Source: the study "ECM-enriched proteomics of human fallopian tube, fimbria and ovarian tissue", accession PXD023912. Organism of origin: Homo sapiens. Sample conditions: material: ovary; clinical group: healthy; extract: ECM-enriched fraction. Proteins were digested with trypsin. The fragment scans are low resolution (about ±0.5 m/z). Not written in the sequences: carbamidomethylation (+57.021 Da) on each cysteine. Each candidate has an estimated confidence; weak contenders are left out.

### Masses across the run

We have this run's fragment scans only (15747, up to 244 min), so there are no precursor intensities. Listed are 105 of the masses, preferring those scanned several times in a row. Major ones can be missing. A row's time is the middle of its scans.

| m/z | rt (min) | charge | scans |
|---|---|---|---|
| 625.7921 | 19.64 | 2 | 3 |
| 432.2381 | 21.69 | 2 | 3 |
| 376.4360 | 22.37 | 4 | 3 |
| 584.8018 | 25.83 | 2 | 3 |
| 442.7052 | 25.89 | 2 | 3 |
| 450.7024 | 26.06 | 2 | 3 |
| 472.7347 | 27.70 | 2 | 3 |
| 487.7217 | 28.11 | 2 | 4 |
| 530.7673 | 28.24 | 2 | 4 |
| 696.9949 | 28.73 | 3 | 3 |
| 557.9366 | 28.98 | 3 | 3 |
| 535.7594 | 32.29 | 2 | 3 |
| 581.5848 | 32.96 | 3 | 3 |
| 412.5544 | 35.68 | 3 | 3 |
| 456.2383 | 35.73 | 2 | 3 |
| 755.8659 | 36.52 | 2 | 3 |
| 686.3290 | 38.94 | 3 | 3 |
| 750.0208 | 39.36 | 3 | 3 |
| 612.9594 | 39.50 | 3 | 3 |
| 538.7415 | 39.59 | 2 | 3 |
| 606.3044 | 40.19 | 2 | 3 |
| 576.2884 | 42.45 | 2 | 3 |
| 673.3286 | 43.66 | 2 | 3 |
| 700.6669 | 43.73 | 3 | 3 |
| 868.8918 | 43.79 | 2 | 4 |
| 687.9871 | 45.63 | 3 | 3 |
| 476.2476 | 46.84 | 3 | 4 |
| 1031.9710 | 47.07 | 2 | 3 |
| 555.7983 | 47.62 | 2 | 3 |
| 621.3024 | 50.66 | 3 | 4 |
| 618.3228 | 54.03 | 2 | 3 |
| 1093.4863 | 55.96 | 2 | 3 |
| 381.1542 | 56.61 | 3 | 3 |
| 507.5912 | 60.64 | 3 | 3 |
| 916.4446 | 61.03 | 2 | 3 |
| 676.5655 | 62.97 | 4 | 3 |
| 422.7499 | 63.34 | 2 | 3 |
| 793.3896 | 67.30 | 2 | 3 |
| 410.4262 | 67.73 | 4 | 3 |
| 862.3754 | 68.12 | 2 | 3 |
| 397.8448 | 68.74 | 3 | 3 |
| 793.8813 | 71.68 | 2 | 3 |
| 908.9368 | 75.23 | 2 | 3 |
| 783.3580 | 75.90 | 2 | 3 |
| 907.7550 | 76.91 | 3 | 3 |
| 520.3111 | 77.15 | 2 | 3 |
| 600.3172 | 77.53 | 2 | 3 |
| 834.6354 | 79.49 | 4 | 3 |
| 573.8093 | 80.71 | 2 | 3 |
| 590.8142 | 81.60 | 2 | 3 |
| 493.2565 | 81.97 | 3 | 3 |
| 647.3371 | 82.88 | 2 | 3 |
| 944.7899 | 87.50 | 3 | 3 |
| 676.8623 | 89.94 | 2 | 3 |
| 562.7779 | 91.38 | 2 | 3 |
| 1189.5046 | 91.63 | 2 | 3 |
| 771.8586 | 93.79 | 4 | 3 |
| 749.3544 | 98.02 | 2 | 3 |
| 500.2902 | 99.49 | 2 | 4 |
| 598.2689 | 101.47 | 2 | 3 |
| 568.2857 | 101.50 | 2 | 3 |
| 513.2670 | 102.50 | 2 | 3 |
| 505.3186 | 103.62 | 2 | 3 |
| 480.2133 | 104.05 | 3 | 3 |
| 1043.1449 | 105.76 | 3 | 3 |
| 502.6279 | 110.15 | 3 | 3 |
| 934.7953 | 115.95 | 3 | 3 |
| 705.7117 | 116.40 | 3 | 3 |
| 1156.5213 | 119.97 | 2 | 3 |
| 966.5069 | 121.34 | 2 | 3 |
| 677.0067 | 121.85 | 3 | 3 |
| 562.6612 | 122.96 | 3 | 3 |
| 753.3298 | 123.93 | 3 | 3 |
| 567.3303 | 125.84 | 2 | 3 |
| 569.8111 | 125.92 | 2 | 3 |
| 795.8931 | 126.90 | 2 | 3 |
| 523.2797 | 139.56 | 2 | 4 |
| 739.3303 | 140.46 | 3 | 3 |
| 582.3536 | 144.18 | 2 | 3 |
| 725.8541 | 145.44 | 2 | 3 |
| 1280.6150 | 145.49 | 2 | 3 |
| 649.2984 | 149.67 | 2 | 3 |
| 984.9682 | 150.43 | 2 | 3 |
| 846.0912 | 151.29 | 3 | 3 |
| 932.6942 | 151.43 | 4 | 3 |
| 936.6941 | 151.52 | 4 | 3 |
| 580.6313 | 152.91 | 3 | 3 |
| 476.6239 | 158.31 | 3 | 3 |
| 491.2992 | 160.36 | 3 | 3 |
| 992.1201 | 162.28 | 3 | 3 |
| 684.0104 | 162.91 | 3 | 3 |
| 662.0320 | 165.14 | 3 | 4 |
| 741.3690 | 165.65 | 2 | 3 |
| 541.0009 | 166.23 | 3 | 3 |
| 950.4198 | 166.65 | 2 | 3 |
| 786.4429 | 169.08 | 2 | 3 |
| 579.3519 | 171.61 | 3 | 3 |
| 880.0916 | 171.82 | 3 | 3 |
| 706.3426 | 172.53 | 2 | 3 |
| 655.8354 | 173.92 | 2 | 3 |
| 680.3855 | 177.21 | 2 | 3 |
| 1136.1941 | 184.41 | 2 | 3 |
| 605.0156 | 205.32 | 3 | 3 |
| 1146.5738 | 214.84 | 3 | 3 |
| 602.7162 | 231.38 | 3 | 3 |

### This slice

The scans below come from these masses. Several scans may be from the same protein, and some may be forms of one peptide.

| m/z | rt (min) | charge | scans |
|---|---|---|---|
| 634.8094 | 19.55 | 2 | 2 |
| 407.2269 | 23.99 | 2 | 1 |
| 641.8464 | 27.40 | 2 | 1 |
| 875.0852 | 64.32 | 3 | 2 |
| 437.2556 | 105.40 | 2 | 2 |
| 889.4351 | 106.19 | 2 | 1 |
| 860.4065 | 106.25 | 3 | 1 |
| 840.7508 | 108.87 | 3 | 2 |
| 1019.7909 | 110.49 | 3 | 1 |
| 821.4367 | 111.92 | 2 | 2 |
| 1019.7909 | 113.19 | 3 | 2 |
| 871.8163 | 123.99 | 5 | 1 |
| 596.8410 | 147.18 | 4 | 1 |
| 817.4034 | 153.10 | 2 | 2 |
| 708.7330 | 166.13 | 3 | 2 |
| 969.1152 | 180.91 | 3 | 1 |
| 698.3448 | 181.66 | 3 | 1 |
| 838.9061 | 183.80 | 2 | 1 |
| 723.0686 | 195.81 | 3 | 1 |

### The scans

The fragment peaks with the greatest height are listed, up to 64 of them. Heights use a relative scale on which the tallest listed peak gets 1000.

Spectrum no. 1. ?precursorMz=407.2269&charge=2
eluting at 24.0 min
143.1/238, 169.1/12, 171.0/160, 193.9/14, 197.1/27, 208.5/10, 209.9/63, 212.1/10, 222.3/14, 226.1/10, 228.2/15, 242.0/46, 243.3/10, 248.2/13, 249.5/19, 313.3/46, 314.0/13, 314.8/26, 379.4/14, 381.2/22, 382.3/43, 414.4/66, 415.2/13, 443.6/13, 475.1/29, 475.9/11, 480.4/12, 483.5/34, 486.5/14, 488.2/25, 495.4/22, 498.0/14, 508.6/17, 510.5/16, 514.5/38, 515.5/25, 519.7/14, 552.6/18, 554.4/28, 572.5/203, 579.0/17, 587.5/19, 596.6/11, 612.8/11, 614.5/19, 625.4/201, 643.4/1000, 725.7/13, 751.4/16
Peak annotations: 414.4 = y4, 572.5 = y6, 643.4 = y7, 171.0 = b2, 554.4 = y6-H2O, 625.4 = y7-H2O, 313.3 = y7-H2O++, 382.3 = b5-H2O, 495.4 = b6-H2O, 143.1 = a2
Top hit: GIAGTP[+15.9949]GPK
Reliability: 0.75
Could also be: something unlisted, probability 0.25
Source protein: Collagen alpha-2(V) chain (COL5A2, P05997), if the peptide is right

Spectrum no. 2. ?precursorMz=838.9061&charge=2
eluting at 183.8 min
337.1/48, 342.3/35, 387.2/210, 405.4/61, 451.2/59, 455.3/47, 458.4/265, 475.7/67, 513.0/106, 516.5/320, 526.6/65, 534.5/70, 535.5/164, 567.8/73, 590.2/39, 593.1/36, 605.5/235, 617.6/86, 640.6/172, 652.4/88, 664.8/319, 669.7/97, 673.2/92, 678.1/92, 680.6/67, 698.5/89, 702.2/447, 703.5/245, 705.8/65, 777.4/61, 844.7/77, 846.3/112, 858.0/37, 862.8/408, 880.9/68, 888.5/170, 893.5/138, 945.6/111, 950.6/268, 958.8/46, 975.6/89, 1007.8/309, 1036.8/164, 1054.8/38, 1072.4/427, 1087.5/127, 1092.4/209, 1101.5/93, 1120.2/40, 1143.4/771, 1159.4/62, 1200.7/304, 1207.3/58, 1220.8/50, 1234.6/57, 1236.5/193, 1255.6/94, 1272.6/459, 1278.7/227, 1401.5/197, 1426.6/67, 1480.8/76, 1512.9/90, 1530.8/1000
Peak annotations: 405.4 = y3, 605.5 = y5, 975.6 = y8, 458.4 = b4, 702.2 = b6, 1072.4 = b9, 1143.4 = b10, 1272.6 = b11, 1401.5 = b12, 1530.8 = b13, 387.2 = y3-H2O, 1255.6 = b11-NH3
Top hit: [+43.0058]-TLAEMLLQEAEEEK
Reliability: 0.90
Source protein: Olfactomedin-like protein 1 (OLFML1, Q6UWY5)

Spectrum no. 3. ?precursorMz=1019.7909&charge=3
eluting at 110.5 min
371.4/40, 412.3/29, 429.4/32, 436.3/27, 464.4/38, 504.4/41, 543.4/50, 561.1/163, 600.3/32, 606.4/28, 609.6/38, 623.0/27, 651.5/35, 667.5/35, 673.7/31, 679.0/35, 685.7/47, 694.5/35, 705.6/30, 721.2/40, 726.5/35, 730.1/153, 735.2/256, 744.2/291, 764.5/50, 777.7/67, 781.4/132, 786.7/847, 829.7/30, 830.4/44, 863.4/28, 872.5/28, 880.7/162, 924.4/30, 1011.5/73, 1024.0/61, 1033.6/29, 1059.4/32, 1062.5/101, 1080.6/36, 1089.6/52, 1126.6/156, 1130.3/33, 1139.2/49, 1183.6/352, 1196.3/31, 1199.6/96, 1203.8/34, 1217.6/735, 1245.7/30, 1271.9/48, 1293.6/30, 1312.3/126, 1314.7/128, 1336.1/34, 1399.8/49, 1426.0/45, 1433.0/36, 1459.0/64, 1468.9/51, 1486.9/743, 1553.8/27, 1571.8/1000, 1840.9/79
Peak annotations: 504.4 = y4, 667.5 = y5, 781.4 = y6, 880.7 = y7, 1011.5 = y8, 1126.6 = y9, 1183.6 = y10, 1314.7 = y11, 730.1 = y13++, 1571.8 = y14, 786.7 = y14++, 1840.9 = y17, 1062.5 = y20++, 436.3 = b5, 606.4 = b7, 1217.6 = b14, 609.6 = b14++, 694.5 = b16++, 1486.9 = b17, 744.2 = b17++, 872.5 = b20++, 1024.0 = b23++, 1089.6 = b24++, 1139.2 = b25++, 1196.3 = b26++, 1399.8 = b29++, 371.4 = y3-H2O, 764.5 = y6-NH3, 1553.8 = y14-H2O, 1199.6 = b14-H2O, 1468.9 = b17-H2O, 735.2 = b17-H2O++, 1080.6 = b24-H2O++
Top hit: GHP[+15.9949]GAP[+15.9949]GPSGSP[+15.9949]GLP[+15.9949]GVP[+15.9949]GSMGDMVNYDEIK
Reliability: 0.70
Could also be: something unlisted, probability 0.30
Source protein: Collagen alpha-1(XVI) chain (COL16A1, Q07092), if the peptide is right

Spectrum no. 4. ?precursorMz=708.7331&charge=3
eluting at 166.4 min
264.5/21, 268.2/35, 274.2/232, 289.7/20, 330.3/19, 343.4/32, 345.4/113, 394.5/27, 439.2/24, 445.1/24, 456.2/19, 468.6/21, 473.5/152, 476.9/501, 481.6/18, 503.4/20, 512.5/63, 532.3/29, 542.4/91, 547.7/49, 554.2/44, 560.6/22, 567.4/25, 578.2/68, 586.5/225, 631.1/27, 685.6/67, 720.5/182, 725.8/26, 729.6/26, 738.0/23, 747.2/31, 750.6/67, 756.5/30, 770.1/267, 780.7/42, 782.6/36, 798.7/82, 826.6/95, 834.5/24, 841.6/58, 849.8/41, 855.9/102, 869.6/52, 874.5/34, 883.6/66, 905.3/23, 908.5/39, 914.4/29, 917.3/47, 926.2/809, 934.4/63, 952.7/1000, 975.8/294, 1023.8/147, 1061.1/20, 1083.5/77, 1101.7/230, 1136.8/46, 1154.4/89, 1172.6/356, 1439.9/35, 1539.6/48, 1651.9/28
Peak annotations: 274.2 = y2, 345.4 = y3, 473.5 = y4, 586.5 = y5, 685.6 = y6, 343.4 = y6++, 798.7 = y7, 952.7 = y9, 476.9 = y9++, 1023.8 = y10, 512.5 = y10++, 914.4 = y17++, 782.6 = b7, 883.6 = b8, 1101.7 = b10, 1172.6 = b11, 1439.9 = b14, 720.5 = b14++, 770.1 = b15++, 1651.9 = b16, 826.6 = b16++, 926.2 = b18++, 975.8 = b19++, 780.7 = y7-H2O, 542.4 = b10-H2O++, 917.3 = b18-H2O++
Top hit: LALQQDLTSMAPGLVIQAVR
Reliability: 0.99
Source protein: Erlin-2 (ERLIN2, O94905)

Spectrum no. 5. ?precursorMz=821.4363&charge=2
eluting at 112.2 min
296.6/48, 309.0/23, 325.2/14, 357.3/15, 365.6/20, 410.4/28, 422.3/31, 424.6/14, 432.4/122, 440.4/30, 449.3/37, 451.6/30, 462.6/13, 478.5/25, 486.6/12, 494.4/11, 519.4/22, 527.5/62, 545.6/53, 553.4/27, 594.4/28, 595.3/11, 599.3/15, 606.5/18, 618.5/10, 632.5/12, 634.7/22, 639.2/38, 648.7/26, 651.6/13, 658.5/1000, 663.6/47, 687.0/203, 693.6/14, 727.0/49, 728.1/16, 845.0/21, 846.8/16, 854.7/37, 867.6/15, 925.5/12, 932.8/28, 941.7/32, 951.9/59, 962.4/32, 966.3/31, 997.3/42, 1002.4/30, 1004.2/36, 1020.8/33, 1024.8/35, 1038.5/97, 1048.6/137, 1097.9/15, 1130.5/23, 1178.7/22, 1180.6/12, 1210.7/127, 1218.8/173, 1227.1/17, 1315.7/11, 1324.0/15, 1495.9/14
Peak annotations: 432.4 = y4, 545.6 = y5, 658.5 = y6, 854.7 = y8, 1048.6 = y10, 553.4 = y11++, 1218.8 = y12, 687.0 = y14++, 594.4 = b7, 1210.7 = b13, 1495.9 = b16, 527.5 = y5-H2O, 519.4 = b6-H2O, 595.3 = b7 isotope
Top hit: GDPGPP[+15.9949]GPPPVILPGMK
Reliability: 0.70
Could also be: something unlisted, probability 0.30
Source protein: Collagen alpha-2(IV) chain (COL4A2, P08572), if the peptide is right

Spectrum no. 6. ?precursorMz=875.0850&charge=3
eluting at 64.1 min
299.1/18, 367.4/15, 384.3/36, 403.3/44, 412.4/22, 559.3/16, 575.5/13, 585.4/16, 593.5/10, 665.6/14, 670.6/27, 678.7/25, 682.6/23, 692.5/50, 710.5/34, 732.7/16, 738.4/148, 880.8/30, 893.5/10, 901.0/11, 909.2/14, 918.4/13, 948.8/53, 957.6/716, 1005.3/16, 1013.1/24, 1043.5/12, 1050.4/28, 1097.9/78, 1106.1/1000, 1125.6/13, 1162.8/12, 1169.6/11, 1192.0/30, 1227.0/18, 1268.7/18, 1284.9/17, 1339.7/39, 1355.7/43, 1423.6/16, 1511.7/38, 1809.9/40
Peak annotations: 403.3 = y5, 1339.7 = y15, 670.6 = y15++, 957.6 = y21++, 1050.4 = y23++, 1106.1 = y24++, 738.4 = y24+++, 1192.0 = y26++, 412.4 = b5, 710.5 = b8, 880.8 = b10, 948.8 = y21-H2O++, 1097.9 = y24-H2O++, 692.5 = b8-H2O, 384.3 = a5, 682.6 = a8
Top hit: GLAGLP[+15.9949]GQP[+15.9949]GPP[+15.9949]GHP[+15.9949]GPPGEP[+15.9949]GTDGAAGK
Reliability: 0.20
Could also be: GLAGLP[+15.9949]GQP[+15.9949]GPP[+15.9949]GHPGPP[+15.9949]GEP[+15.9949]GTDGAAGK, probability 0.05; something unlisted, probability 0.75
Source protein: Collagen alpha-1(XVI) chain (COL16A1, Q07092), if the peptide is right

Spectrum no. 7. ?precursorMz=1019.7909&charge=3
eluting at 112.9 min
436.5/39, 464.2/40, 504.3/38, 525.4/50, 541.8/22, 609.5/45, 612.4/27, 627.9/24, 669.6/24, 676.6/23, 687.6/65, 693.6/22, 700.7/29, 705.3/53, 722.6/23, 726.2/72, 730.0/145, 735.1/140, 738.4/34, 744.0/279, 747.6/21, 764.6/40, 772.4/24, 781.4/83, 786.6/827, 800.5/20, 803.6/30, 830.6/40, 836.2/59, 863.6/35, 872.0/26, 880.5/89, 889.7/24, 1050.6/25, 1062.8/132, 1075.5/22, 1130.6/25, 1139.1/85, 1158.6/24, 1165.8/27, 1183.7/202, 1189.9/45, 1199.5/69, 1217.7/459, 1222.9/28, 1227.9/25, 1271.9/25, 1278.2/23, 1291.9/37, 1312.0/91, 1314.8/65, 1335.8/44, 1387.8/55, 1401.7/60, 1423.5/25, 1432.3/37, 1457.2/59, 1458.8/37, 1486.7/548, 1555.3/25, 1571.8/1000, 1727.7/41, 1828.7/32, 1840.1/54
Peak annotations: 504.3 = y4, 781.4 = y6, 880.5 = y7, 1183.7 = y10, 1314.8 = y11, 1401.7 = y12, 1458.8 = y13, 730.0 = y13++, 1571.8 = y14, 786.6 = y14++, 836.2 = y15++, 1062.8 = y20++, 1312.0 = y26++, 1432.3 = y29++, 436.5 = b5, 1217.7 = b14, 609.5 = b14++, 1387.8 = b16, 1486.7 = b17, 744.0 = b17++, 800.5 = b18++, 1139.1 = b25++, 772.4 = b9-H2O, 735.1 = b17-H2O++
Top hit: GHP[+15.9949]GAP[+15.9949]GPSGSP[+15.9949]GLP[+15.9949]GVP[+15.9949]GSMGDMVNYDEIK
Reliability: 0.35
Could also be: something unlisted, probability 0.65
Source protein: Collagen alpha-1(XVI) chain (COL16A1, Q07092), if the peptide is right

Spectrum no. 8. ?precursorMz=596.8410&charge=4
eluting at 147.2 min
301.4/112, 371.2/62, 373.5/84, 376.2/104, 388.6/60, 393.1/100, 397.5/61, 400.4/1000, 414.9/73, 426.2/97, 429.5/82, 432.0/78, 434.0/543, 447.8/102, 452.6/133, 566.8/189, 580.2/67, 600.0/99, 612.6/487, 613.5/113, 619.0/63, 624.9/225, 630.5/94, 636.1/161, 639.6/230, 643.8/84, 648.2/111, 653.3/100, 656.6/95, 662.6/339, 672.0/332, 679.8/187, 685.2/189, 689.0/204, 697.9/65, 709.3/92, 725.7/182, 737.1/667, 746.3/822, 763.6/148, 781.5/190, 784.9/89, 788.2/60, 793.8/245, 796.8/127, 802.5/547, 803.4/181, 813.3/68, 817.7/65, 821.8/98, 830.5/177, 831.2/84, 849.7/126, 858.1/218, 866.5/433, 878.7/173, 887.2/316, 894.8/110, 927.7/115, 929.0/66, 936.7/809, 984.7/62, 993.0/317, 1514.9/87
Peak annotations: 400.4 = y4, 612.6 = y6, 725.7 = y7, 796.8 = y8, 746.3 = y15++, 802.5 = y16++, 866.5 = y17++, 781.5 = b7, 894.8 = b8, 697.9 = b13++, 830.5 = b16++, 887.2 = b17++, 936.7 = b18++, 993.0 = b19++, 737.1 = y15-H2O++, 793.8 = y16-H2O++, 763.6 = b7-H2O, 821.8 = b16-H2O++, 927.7 = b18-H2O++, 639.6 = b12-H2O++ or y19+++, 689.0 = y14++ or b13-H2O++, 613.5 = y6 isotope
Top hit: QLINALQINN[+0.9840]TAVGHALVLPAGR
Reliability: 0.75
Could also be: QLINALQIN[+0.9840]NTAVGHALVLPAGR, probability 0.10; something unlisted, probability 0.15
Source protein: Collagen alpha-3(VI) chain (COL6A3, P12111)

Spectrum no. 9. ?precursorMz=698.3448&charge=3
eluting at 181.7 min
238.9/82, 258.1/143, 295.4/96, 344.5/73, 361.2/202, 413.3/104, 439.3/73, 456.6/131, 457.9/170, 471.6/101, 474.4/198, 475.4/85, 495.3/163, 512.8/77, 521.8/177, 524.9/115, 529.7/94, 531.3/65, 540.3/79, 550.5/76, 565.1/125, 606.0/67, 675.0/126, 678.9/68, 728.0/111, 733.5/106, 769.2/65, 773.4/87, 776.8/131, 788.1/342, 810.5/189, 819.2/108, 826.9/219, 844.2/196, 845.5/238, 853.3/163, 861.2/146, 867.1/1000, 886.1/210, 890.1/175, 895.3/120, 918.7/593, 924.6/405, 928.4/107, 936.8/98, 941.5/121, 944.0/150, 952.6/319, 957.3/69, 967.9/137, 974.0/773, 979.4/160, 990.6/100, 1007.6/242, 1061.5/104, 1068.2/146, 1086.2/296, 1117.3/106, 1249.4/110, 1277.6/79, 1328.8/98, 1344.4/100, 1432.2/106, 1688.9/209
Peak annotations: 361.2 = y3, 474.4 = y4, 844.2 = y7, 1007.6 = y8, 853.3 = y14++, 918.7 = y15++, 967.9 = y16++, 258.1 = b2, 773.4 = b6, 957.3 = b8, 1086.2 = b9, 1249.4 = b10, 810.5 = b13++, 867.1 = b14++, 924.6 = b15++, 974.0 = b16++, 495.3 = y8-H2O++, 475.4 = y4 isotope
Top hit: [+43.0058]-DVMQQQLAEYQELLDVK
Reliability: 0.85
Could also be: something unlisted, probability 0.15
Source protein: Lamin-B2 (LMNB2, Q03252)

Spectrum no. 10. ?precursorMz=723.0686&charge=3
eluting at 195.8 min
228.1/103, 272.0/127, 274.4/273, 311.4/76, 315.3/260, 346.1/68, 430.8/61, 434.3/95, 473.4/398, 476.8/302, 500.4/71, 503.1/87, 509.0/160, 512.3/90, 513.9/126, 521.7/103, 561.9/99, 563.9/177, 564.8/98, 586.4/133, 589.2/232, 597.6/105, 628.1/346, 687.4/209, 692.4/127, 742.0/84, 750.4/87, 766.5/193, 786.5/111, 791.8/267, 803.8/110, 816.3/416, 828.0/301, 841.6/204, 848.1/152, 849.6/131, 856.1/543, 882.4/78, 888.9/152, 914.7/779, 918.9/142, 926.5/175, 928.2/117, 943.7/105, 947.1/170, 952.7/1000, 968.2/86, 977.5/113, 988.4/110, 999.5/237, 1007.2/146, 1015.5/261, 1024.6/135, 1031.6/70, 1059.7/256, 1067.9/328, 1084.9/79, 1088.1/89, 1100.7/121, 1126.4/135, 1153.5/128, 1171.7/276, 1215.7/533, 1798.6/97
Peak annotations: 274.4 = y2, 473.4 = y4, 586.4 = y5, 952.7 = y9, 476.8 = y9++, 512.3 = y10++, 228.1 = b2, 926.5 = b8, 1215.7 = b11, 742.0 = b14++, 791.8 = b15++, 848.1 = b16++, 563.9 = b10-H2O++, 988.4 = b19-H2O++
Top hit: [+43.0058]-LALQQDLTSMAPGLVIQAVR
Reliability: 0.35
Could also be: something unlisted, probability 0.65
Source protein: Erlin-2 (ERLIN2, O94905), if the peptide is right

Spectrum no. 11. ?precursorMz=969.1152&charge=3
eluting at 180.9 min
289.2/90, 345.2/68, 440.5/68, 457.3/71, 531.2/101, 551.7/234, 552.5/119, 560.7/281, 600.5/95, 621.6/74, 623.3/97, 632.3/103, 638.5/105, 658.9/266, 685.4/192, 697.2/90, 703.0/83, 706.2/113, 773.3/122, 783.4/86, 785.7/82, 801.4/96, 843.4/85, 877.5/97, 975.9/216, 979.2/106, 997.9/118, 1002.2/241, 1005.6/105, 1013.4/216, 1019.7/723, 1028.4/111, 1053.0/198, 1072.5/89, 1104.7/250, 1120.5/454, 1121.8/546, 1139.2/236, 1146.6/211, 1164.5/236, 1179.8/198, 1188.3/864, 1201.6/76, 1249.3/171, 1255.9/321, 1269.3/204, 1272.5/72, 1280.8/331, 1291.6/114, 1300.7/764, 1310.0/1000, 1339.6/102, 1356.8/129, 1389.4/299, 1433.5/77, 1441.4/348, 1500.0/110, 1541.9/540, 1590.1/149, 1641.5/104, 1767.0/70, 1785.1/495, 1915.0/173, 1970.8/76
Peak annotations: 345.2 = y4, 773.3 = y7, 1104.7 = y10, 1590.1 = y14, 1019.7 = b9, 1120.5 = b10, 658.9 = b12++, 1188.3 = b21++, 1280.8 = b22++, 1310.0 = b23++, 1541.9 = b14-H2O, 1272.5 = b22-H2O++, 1300.7 = b23-H2O++
Top hit: APHPDQPEFTPVQDELEAMELWGP[+15.9949]GV
Reliability: 0.40
Could also be: something unlisted, probability 0.60
Source protein: Collagen alpha-1(XIV) chain (COL14A1, Q05707), if the peptide is right

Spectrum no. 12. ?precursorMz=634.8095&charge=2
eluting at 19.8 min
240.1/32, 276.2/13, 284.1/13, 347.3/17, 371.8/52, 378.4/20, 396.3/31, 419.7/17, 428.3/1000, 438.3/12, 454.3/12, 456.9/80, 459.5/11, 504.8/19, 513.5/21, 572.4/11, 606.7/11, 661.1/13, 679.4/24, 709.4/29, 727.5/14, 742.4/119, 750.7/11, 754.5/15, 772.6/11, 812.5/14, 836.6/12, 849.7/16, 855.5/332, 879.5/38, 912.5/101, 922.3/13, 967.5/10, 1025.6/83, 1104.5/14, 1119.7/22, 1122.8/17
Peak annotations: 347.3 = y3, 572.4 = y5, 742.4 = y7, 371.8 = y7++, 855.5 = y8, 428.3 = y8++, 912.5 = y9, 456.9 = y9++, 1025.6 = y10, 513.5 = y10++, 396.3 = b5-H2O, 679.4 = b8-H2O
Top hit: VGSP[+15.9949]GP[+15.9949]P[+15.9949]GPQAEK
Reliability: 0.75
Could also be: something unlisted, probability 0.25
Source protein: Collagen alpha-1(XVI) chain (COL16A1, Q07092), if the peptide is right

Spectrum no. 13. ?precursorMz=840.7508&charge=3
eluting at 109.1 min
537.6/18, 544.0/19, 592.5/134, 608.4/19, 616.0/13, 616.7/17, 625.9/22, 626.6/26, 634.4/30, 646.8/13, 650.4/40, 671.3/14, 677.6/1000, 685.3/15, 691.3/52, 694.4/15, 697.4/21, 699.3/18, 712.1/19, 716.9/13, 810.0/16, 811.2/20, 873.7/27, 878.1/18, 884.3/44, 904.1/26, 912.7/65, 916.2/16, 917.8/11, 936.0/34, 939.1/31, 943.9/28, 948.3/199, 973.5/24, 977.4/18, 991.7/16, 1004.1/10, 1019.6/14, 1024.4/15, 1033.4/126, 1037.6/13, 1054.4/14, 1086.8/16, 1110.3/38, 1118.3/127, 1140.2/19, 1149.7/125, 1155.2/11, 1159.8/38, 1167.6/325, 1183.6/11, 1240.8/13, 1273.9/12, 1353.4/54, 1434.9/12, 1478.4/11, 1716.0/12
Peak annotations: 634.4 = y6, 691.3 = y7, 973.5 = y10, 592.5 = y12++, 1353.4 = y14, 677.6 = y14++, 884.3 = y18++, 912.7 = y19++, 948.3 = y20++, 1033.4 = y22++, 1118.3 = y24++, 626.6 = b7, 697.4 = b8, 1167.6 = b13, 943.9 = b21++, 939.1 = y20-H2O++, 1149.7 = b13-H2O
Top hit: GDIGIGIAGENGLP[+15.9949]GPP[+15.9949]GPQGPP[+15.9949]GYGK
Reliability: 0.70
Could also be: something unlisted, probability 0.30
Source protein: Collagen alpha-1(XVI) chain (COL16A1, Q07092), if the peptide is right

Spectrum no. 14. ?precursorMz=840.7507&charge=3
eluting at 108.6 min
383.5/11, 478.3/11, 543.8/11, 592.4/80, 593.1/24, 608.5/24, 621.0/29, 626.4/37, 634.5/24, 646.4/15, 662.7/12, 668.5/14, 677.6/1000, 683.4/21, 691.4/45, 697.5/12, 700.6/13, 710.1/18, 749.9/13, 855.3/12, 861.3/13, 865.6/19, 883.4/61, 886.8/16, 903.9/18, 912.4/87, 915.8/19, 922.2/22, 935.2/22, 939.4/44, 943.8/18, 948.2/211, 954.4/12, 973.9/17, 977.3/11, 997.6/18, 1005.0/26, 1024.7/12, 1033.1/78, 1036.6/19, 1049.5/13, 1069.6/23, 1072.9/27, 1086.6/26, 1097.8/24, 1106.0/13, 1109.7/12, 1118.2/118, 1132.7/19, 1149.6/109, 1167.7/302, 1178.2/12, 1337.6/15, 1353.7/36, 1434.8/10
Peak annotations: 634.5 = y6, 691.4 = y7, 1086.6 = y11, 592.4 = y12++, 621.0 = y13++, 1353.7 = y14, 677.6 = y14++, 912.4 = y19++, 948.2 = y20++, 1033.1 = y22++, 1118.2 = y24++, 626.4 = b7, 883.4 = b10, 1167.7 = b13, 1069.6 = y11-NH3, 608.5 = b7-H2O, 1149.6 = b13-H2O, 935.2 = b21-H2O++
Top hit: GDIGIGIAGENGLP[+15.9949]GPP[+15.9949]GPQGPP[+15.9949]GYGK
Reliability: 0.65
Could also be: something unlisted, probability 0.35
Source protein: Collagen alpha-1(XVI) chain (COL16A1, Q07092), if the peptide is right

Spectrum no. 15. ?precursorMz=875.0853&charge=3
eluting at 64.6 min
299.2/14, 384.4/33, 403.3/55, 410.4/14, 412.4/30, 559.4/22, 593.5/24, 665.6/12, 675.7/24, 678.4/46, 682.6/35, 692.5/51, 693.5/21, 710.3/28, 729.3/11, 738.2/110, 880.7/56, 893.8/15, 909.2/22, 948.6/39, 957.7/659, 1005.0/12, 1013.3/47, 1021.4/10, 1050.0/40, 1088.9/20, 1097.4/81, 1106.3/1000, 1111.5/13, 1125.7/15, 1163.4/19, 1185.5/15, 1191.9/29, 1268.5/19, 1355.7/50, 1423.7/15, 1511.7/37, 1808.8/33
Peak annotations: 403.3 = y5, 593.5 = y13++, 1355.7 = y15, 678.4 = y15++, 880.7 = y19++, 957.7 = y21++, 1050.0 = y23++, 1106.3 = y24++, 1191.9 = y26++, 299.2 = b4, 412.4 = b5, 710.3 = b8, 948.6 = y21-H2O++, 1097.4 = y24-H2O++, 692.5 = b8-H2O, 384.4 = a5, 738.2 = y24+++ or y16-H2O++
Top hit: GLAGLP[+15.9949]GQPGPP[+15.9949]GHP[+15.9949]GPP[+15.9949]GEP[+15.9949]GTDGAAGK
Reliability: 0.30
Could also be: something unlisted, probability 0.70
Source protein: Collagen alpha-1(XVI) chain (COL16A1, Q07092), if the peptide is right

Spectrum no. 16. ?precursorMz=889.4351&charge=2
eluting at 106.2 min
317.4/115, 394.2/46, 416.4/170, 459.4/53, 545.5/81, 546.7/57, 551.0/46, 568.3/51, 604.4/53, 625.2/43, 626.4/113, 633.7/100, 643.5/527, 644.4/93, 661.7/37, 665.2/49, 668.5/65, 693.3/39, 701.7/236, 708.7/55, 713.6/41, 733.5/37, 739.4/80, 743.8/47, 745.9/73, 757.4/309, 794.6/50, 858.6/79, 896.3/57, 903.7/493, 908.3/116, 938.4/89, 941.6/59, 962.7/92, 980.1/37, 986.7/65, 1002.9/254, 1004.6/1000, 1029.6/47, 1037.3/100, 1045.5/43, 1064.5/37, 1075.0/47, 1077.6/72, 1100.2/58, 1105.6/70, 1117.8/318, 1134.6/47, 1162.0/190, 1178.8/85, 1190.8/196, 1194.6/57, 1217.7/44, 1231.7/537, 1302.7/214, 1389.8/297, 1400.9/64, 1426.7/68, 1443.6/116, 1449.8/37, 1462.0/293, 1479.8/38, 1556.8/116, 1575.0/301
Peak annotations: 317.4 = y3, 416.4 = y4, 545.5 = y5, 701.7 = y7, 903.7 = y9, 1004.6 = y10, 1117.8 = y11, 1231.7 = y12, 1302.7 = y13, 1389.8 = y14, 962.7 = b10, 1077.6 = b11, 1134.6 = b12, 1462.0 = b15, 1575.0 = b16, 626.4 = y6-H2O, 986.7 = y10-H2O, 459.4 = b5-NH3, 643.5 = b7-H2O, 757.4 = b8-NH3, 858.6 = b9-NH3, 1443.6 = b15-H2O, 1556.8 = b16-H2O
Top hit: AMN[+0.9840]ASANITSDGVEVLGK
Reliability: 0.95
Source protein: Collagen alpha-1(XIV) chain (COL14A1, Q05707)

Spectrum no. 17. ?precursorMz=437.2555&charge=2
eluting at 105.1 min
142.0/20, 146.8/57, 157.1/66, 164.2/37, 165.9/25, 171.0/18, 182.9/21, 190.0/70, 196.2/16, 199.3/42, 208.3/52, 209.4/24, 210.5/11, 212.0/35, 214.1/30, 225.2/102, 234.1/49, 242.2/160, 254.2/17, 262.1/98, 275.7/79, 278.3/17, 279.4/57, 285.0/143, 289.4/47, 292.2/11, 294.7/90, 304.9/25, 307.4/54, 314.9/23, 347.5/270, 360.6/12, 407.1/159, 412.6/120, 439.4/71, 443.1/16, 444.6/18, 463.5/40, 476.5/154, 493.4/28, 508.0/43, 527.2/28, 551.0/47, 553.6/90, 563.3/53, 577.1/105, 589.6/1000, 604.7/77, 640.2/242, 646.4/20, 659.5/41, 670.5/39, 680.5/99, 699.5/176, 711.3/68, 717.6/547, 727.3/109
Peak annotations: 234.1 = y2, 589.6 = y5, 717.6 = y6, 157.1 = b1, 285.0 = b2, 527.2 = b4, 640.2 = b5, 727.3 = b6, 699.5 = y6-H2O or a6
Top hit: [+43.0058]-LQLELSK
Reliability: 0.90
Source protein: Prelamin-A/C (LMNA, P02545) (or a close relative)

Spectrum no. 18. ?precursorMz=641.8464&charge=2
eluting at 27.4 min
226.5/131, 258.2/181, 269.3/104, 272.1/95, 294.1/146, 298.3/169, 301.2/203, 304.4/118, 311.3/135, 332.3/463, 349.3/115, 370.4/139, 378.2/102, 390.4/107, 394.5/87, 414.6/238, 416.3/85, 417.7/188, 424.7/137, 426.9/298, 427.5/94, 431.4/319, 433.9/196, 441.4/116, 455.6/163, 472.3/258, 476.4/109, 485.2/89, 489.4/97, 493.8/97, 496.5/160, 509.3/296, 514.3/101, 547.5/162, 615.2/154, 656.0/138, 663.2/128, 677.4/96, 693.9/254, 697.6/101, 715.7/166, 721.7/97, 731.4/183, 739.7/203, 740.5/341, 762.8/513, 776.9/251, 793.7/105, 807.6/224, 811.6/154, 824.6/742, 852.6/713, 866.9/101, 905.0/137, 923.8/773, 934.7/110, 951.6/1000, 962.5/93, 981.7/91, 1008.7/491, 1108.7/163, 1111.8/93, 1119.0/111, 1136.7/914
Peak annotations: 332.3 = y3, 431.4 = y4, 811.6 = y8, 472.3 = b5, 852.6 = b9, 951.6 = b10, 1008.7 = b11, 1136.7 = b12, 258.2 = y2-NH3, 311.3 = b3-NH3, 1108.7 = y12-H2O or a12
Top hit: RGNSGPP[+15.9949]GIVGQK
Reliability: 0.70
Could also be: something unlisted, probability 0.30
Source protein: Collagen alpha-3(VI) chain (COL6A3, P12111), if the peptide is right

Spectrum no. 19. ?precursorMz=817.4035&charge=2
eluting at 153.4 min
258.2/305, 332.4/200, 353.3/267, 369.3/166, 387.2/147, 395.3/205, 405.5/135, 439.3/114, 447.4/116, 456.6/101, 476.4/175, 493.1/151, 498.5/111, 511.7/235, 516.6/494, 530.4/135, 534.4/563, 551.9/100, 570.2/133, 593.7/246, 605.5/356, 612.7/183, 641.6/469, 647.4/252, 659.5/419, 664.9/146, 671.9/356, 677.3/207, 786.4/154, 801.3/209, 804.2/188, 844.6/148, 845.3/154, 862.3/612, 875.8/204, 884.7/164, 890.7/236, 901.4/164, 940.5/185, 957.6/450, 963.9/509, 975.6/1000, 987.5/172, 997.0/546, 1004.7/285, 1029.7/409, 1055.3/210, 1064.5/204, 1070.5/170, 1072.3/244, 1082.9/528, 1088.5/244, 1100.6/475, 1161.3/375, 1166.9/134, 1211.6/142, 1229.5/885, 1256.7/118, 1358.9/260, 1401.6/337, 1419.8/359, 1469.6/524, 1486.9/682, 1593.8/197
Compared with scan 2, this peptide measures about 43.01 Da lighter. Recurring here: scan 2's y3, y5 and y8. Moved by the same mass: that scan's b6 to 659.5, b9 to 1029.7, b10 to 1100.6, b12 to 1358.9.
Peak annotations: 405.5 = y3, 534.4 = y4, 605.5 = y5, 862.3 = y7, 975.6 = y8, 1088.5 = y9, 1419.8 = y12, 659.5 = b6, 1029.7 = b9, 1100.6 = b10, 1358.9 = b12, 641.6 = b6-H2O, 1211.6 = b11-H2O, 258.2 = a3, 387.2 = a4 or y3-H2O
Top hit: TLAEMLLQEAEEEK
Reliability: 0.99
Source protein: Olfactomedin-like protein 1 (OLFML1, Q6UWY5)

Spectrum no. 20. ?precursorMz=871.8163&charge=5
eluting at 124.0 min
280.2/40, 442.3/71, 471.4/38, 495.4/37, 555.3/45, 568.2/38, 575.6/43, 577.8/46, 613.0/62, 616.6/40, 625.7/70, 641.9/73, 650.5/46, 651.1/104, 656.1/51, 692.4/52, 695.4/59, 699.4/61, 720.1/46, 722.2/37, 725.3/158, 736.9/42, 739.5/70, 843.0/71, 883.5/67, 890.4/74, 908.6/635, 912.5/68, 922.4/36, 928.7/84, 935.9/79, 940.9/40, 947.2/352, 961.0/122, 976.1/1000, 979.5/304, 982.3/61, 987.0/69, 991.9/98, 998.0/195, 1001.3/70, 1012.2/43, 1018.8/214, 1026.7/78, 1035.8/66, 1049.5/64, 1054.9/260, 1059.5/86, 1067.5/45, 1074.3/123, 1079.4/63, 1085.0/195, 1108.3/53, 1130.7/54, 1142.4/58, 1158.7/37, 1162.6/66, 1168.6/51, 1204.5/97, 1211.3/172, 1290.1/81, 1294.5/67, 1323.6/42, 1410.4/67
Peak annotations: -
Top hit: no reliable match

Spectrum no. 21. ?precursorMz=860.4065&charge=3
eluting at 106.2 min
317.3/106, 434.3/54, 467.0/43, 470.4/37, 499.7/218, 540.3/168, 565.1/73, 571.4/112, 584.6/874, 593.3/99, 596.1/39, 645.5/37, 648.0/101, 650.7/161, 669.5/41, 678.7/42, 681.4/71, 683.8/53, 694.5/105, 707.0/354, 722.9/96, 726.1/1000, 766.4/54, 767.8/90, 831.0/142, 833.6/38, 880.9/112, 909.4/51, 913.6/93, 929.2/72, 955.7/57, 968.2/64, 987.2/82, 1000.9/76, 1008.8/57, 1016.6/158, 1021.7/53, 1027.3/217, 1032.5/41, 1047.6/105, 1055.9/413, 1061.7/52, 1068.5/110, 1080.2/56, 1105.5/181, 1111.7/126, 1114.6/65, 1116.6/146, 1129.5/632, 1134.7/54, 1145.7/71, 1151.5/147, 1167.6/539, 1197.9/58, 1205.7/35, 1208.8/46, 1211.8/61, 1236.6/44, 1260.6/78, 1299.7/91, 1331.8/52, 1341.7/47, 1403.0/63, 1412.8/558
Peak annotations: 317.3 = y3, 1167.6 = y12, 584.6 = y12++, 669.5 = y14++, 726.1 = y15++, 1016.6 = b11, 1129.5 = b12, 1299.7 = b14, 650.7 = b14++, 1412.8 = b15, 707.0 = b15++, 1068.5 = b23++
Top hit: MGATGPMGQQGIP[+15.9949]GIP[+15.9949]GPP[+15.9949]GPMGQP[+15.9949]GK
Reliability: 0.30
Could also be: something unlisted, probability 0.70
Source protein: Collagen alpha-1(XVI) chain (COL16A1, Q07092), if the peptide is right

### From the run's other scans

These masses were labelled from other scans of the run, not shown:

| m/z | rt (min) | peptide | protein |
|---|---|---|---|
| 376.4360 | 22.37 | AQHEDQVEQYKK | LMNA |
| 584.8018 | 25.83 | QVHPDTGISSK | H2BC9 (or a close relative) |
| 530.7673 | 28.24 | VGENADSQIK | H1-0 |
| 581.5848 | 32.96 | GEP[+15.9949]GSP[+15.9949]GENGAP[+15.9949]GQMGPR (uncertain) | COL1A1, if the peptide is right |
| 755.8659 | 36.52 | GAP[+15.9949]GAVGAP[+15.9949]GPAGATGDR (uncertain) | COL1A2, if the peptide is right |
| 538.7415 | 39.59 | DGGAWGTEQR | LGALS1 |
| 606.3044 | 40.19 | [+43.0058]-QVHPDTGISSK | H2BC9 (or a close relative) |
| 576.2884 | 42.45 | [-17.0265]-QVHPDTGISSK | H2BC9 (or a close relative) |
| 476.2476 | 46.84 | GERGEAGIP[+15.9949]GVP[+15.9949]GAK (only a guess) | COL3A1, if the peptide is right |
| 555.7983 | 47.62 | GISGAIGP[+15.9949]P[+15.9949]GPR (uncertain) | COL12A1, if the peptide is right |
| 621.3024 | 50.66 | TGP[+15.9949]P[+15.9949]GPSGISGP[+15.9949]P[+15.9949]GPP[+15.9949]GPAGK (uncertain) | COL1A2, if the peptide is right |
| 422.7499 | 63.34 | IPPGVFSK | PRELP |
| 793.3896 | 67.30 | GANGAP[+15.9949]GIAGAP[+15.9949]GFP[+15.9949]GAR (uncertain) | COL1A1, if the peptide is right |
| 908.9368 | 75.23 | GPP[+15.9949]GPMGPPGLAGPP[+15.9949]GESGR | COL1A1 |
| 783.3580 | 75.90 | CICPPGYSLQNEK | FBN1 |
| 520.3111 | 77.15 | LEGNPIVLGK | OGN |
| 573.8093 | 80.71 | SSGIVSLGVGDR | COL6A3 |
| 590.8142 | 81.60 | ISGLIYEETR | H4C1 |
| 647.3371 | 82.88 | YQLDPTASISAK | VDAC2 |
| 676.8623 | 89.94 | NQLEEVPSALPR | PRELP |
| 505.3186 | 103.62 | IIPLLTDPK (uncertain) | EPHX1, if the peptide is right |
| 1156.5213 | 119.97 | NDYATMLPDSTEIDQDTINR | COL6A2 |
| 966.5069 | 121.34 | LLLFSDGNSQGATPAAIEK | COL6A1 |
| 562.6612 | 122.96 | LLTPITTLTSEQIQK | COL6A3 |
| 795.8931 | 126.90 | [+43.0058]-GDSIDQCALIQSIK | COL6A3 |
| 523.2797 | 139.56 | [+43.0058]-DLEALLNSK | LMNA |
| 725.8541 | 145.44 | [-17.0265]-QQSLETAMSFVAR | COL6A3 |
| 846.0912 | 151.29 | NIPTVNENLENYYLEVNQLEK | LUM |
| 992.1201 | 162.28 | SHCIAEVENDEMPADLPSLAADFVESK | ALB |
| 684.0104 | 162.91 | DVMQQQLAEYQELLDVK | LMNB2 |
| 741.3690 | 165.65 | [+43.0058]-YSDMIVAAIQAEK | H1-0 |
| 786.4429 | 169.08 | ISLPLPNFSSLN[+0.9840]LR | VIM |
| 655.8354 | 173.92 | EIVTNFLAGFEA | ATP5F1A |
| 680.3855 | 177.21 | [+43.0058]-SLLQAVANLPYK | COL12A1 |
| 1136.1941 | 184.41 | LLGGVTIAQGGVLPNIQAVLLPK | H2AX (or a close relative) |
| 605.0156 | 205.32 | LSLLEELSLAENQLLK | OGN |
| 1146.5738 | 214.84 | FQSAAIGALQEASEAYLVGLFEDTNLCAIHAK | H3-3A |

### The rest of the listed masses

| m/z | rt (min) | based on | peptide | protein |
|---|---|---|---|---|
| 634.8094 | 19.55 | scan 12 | VGSP[+15.9949]GP[+15.9949]P[+15.9949]GPQAEK (uncertain) | COL16A1, if the peptide is right |
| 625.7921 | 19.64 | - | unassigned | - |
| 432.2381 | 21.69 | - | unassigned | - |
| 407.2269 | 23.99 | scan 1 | GIAGTP[+15.9949]GPK (uncertain) | COL5A2, if the peptide is right |
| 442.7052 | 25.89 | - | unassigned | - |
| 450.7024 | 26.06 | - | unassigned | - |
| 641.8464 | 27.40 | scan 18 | RGNSGPP[+15.9949]GIVGQK (uncertain) | COL6A3, if the peptide is right |
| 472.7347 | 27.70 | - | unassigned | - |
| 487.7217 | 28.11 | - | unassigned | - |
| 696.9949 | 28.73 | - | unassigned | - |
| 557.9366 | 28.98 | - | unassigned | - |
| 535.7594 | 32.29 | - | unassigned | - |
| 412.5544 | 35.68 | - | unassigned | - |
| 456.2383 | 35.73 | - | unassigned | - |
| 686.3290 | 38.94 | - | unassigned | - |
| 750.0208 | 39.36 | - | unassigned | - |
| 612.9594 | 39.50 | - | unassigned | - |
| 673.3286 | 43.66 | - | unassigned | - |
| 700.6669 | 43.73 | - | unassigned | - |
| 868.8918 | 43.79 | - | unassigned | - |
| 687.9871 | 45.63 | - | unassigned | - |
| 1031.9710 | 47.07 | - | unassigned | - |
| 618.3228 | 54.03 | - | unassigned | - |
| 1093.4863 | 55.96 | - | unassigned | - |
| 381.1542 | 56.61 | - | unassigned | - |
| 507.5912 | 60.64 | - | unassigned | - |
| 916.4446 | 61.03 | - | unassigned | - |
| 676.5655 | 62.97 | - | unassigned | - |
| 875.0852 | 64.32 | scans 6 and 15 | GLAGLP[+15.9949]GQPGPP[+15.9949]GHP[+15.9949]GPP[+15.9949]GEP[+15.9949]GTDGAAGK (only a guess) | COL16A1, if the peptide is right |
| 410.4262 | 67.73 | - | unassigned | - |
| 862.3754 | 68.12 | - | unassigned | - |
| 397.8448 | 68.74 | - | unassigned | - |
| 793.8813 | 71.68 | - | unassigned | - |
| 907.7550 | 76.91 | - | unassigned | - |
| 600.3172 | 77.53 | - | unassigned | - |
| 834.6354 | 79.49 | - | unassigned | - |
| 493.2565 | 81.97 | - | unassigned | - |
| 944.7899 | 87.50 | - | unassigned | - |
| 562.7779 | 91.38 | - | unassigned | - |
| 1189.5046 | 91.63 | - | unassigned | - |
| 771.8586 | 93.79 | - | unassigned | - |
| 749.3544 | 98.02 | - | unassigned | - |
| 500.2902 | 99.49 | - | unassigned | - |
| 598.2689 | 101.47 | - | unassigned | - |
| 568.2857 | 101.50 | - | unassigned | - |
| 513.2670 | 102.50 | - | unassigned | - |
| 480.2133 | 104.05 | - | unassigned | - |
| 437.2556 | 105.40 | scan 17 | [+43.0058]-LQLELSK | LMNA (or a close relative) |
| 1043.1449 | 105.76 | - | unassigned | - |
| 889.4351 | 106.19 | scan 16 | AMN[+0.9840]ASANITSDGVEVLGK | COL14A1 |
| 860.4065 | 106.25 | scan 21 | MGATGPMGQQGIP[+15.9949]GIP[+15.9949]GPP[+15.9949]GPMGQP[+15.9949]GK (only a guess) | COL16A1, if the peptide is right |
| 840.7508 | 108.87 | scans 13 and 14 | GDIGIGIAGENGLP[+15.9949]GPP[+15.9949]GPQGPP[+15.9949]GYGK (uncertain) | COL16A1, if the peptide is right |
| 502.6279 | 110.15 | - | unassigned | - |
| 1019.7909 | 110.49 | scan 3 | GHP[+15.9949]GAP[+15.9949]GPSGSP[+15.9949]GLP[+15.9949]GVP[+15.9949]GSMGDMVNYDEIK (uncertain) | COL16A1, if the peptide is right |
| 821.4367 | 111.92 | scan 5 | GDPGPP[+15.9949]GPPPVILPGMK (uncertain) | COL4A2, if the peptide is right |
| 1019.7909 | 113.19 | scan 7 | GHP[+15.9949]GAP[+15.9949]GPSGSP[+15.9949]GLP[+15.9949]GVP[+15.9949]GSMGDMVNYDEIK (only a guess) | COL16A1, if the peptide is right |
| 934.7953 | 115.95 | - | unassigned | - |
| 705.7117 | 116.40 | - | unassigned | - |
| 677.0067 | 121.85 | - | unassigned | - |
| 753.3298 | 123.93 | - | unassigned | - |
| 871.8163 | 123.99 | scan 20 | unassigned | - |
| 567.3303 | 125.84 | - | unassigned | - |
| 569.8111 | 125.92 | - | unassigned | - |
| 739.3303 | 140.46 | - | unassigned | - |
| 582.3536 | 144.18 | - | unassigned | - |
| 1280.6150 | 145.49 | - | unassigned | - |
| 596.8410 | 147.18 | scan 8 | QLINALQINN[+0.9840]TAVGHALVLPAGR (site uncertain) | COL6A3 |
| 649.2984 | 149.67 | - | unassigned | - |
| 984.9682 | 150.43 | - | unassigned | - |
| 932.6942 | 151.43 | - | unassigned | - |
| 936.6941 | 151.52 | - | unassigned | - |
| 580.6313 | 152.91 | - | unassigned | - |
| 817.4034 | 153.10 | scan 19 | TLAEMLLQEAEEEK | OLFML1 |
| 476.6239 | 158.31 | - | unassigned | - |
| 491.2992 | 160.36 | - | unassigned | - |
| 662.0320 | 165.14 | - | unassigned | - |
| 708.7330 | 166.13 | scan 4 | LALQQDLTSMAPGLVIQAVR | ERLIN2 |
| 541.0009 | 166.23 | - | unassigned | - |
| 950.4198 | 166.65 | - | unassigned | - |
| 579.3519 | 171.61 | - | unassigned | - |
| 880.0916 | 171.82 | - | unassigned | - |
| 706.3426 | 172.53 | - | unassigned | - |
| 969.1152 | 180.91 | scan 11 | APHPDQPEFTPVQDELEAMELWGP[+15.9949]GV (only a guess) | COL14A1, if the peptide is right |
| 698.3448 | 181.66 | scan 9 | [+43.0058]-DVMQQQLAEYQELLDVK | LMNB2 |
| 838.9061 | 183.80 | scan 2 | [+43.0058]-TLAEMLLQEAEEEK | OLFML1 |
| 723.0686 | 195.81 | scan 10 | [+43.0058]-LALQQDLTSMAPGLVIQAVR (only a guess) | ERLIN2, if the peptide is right |
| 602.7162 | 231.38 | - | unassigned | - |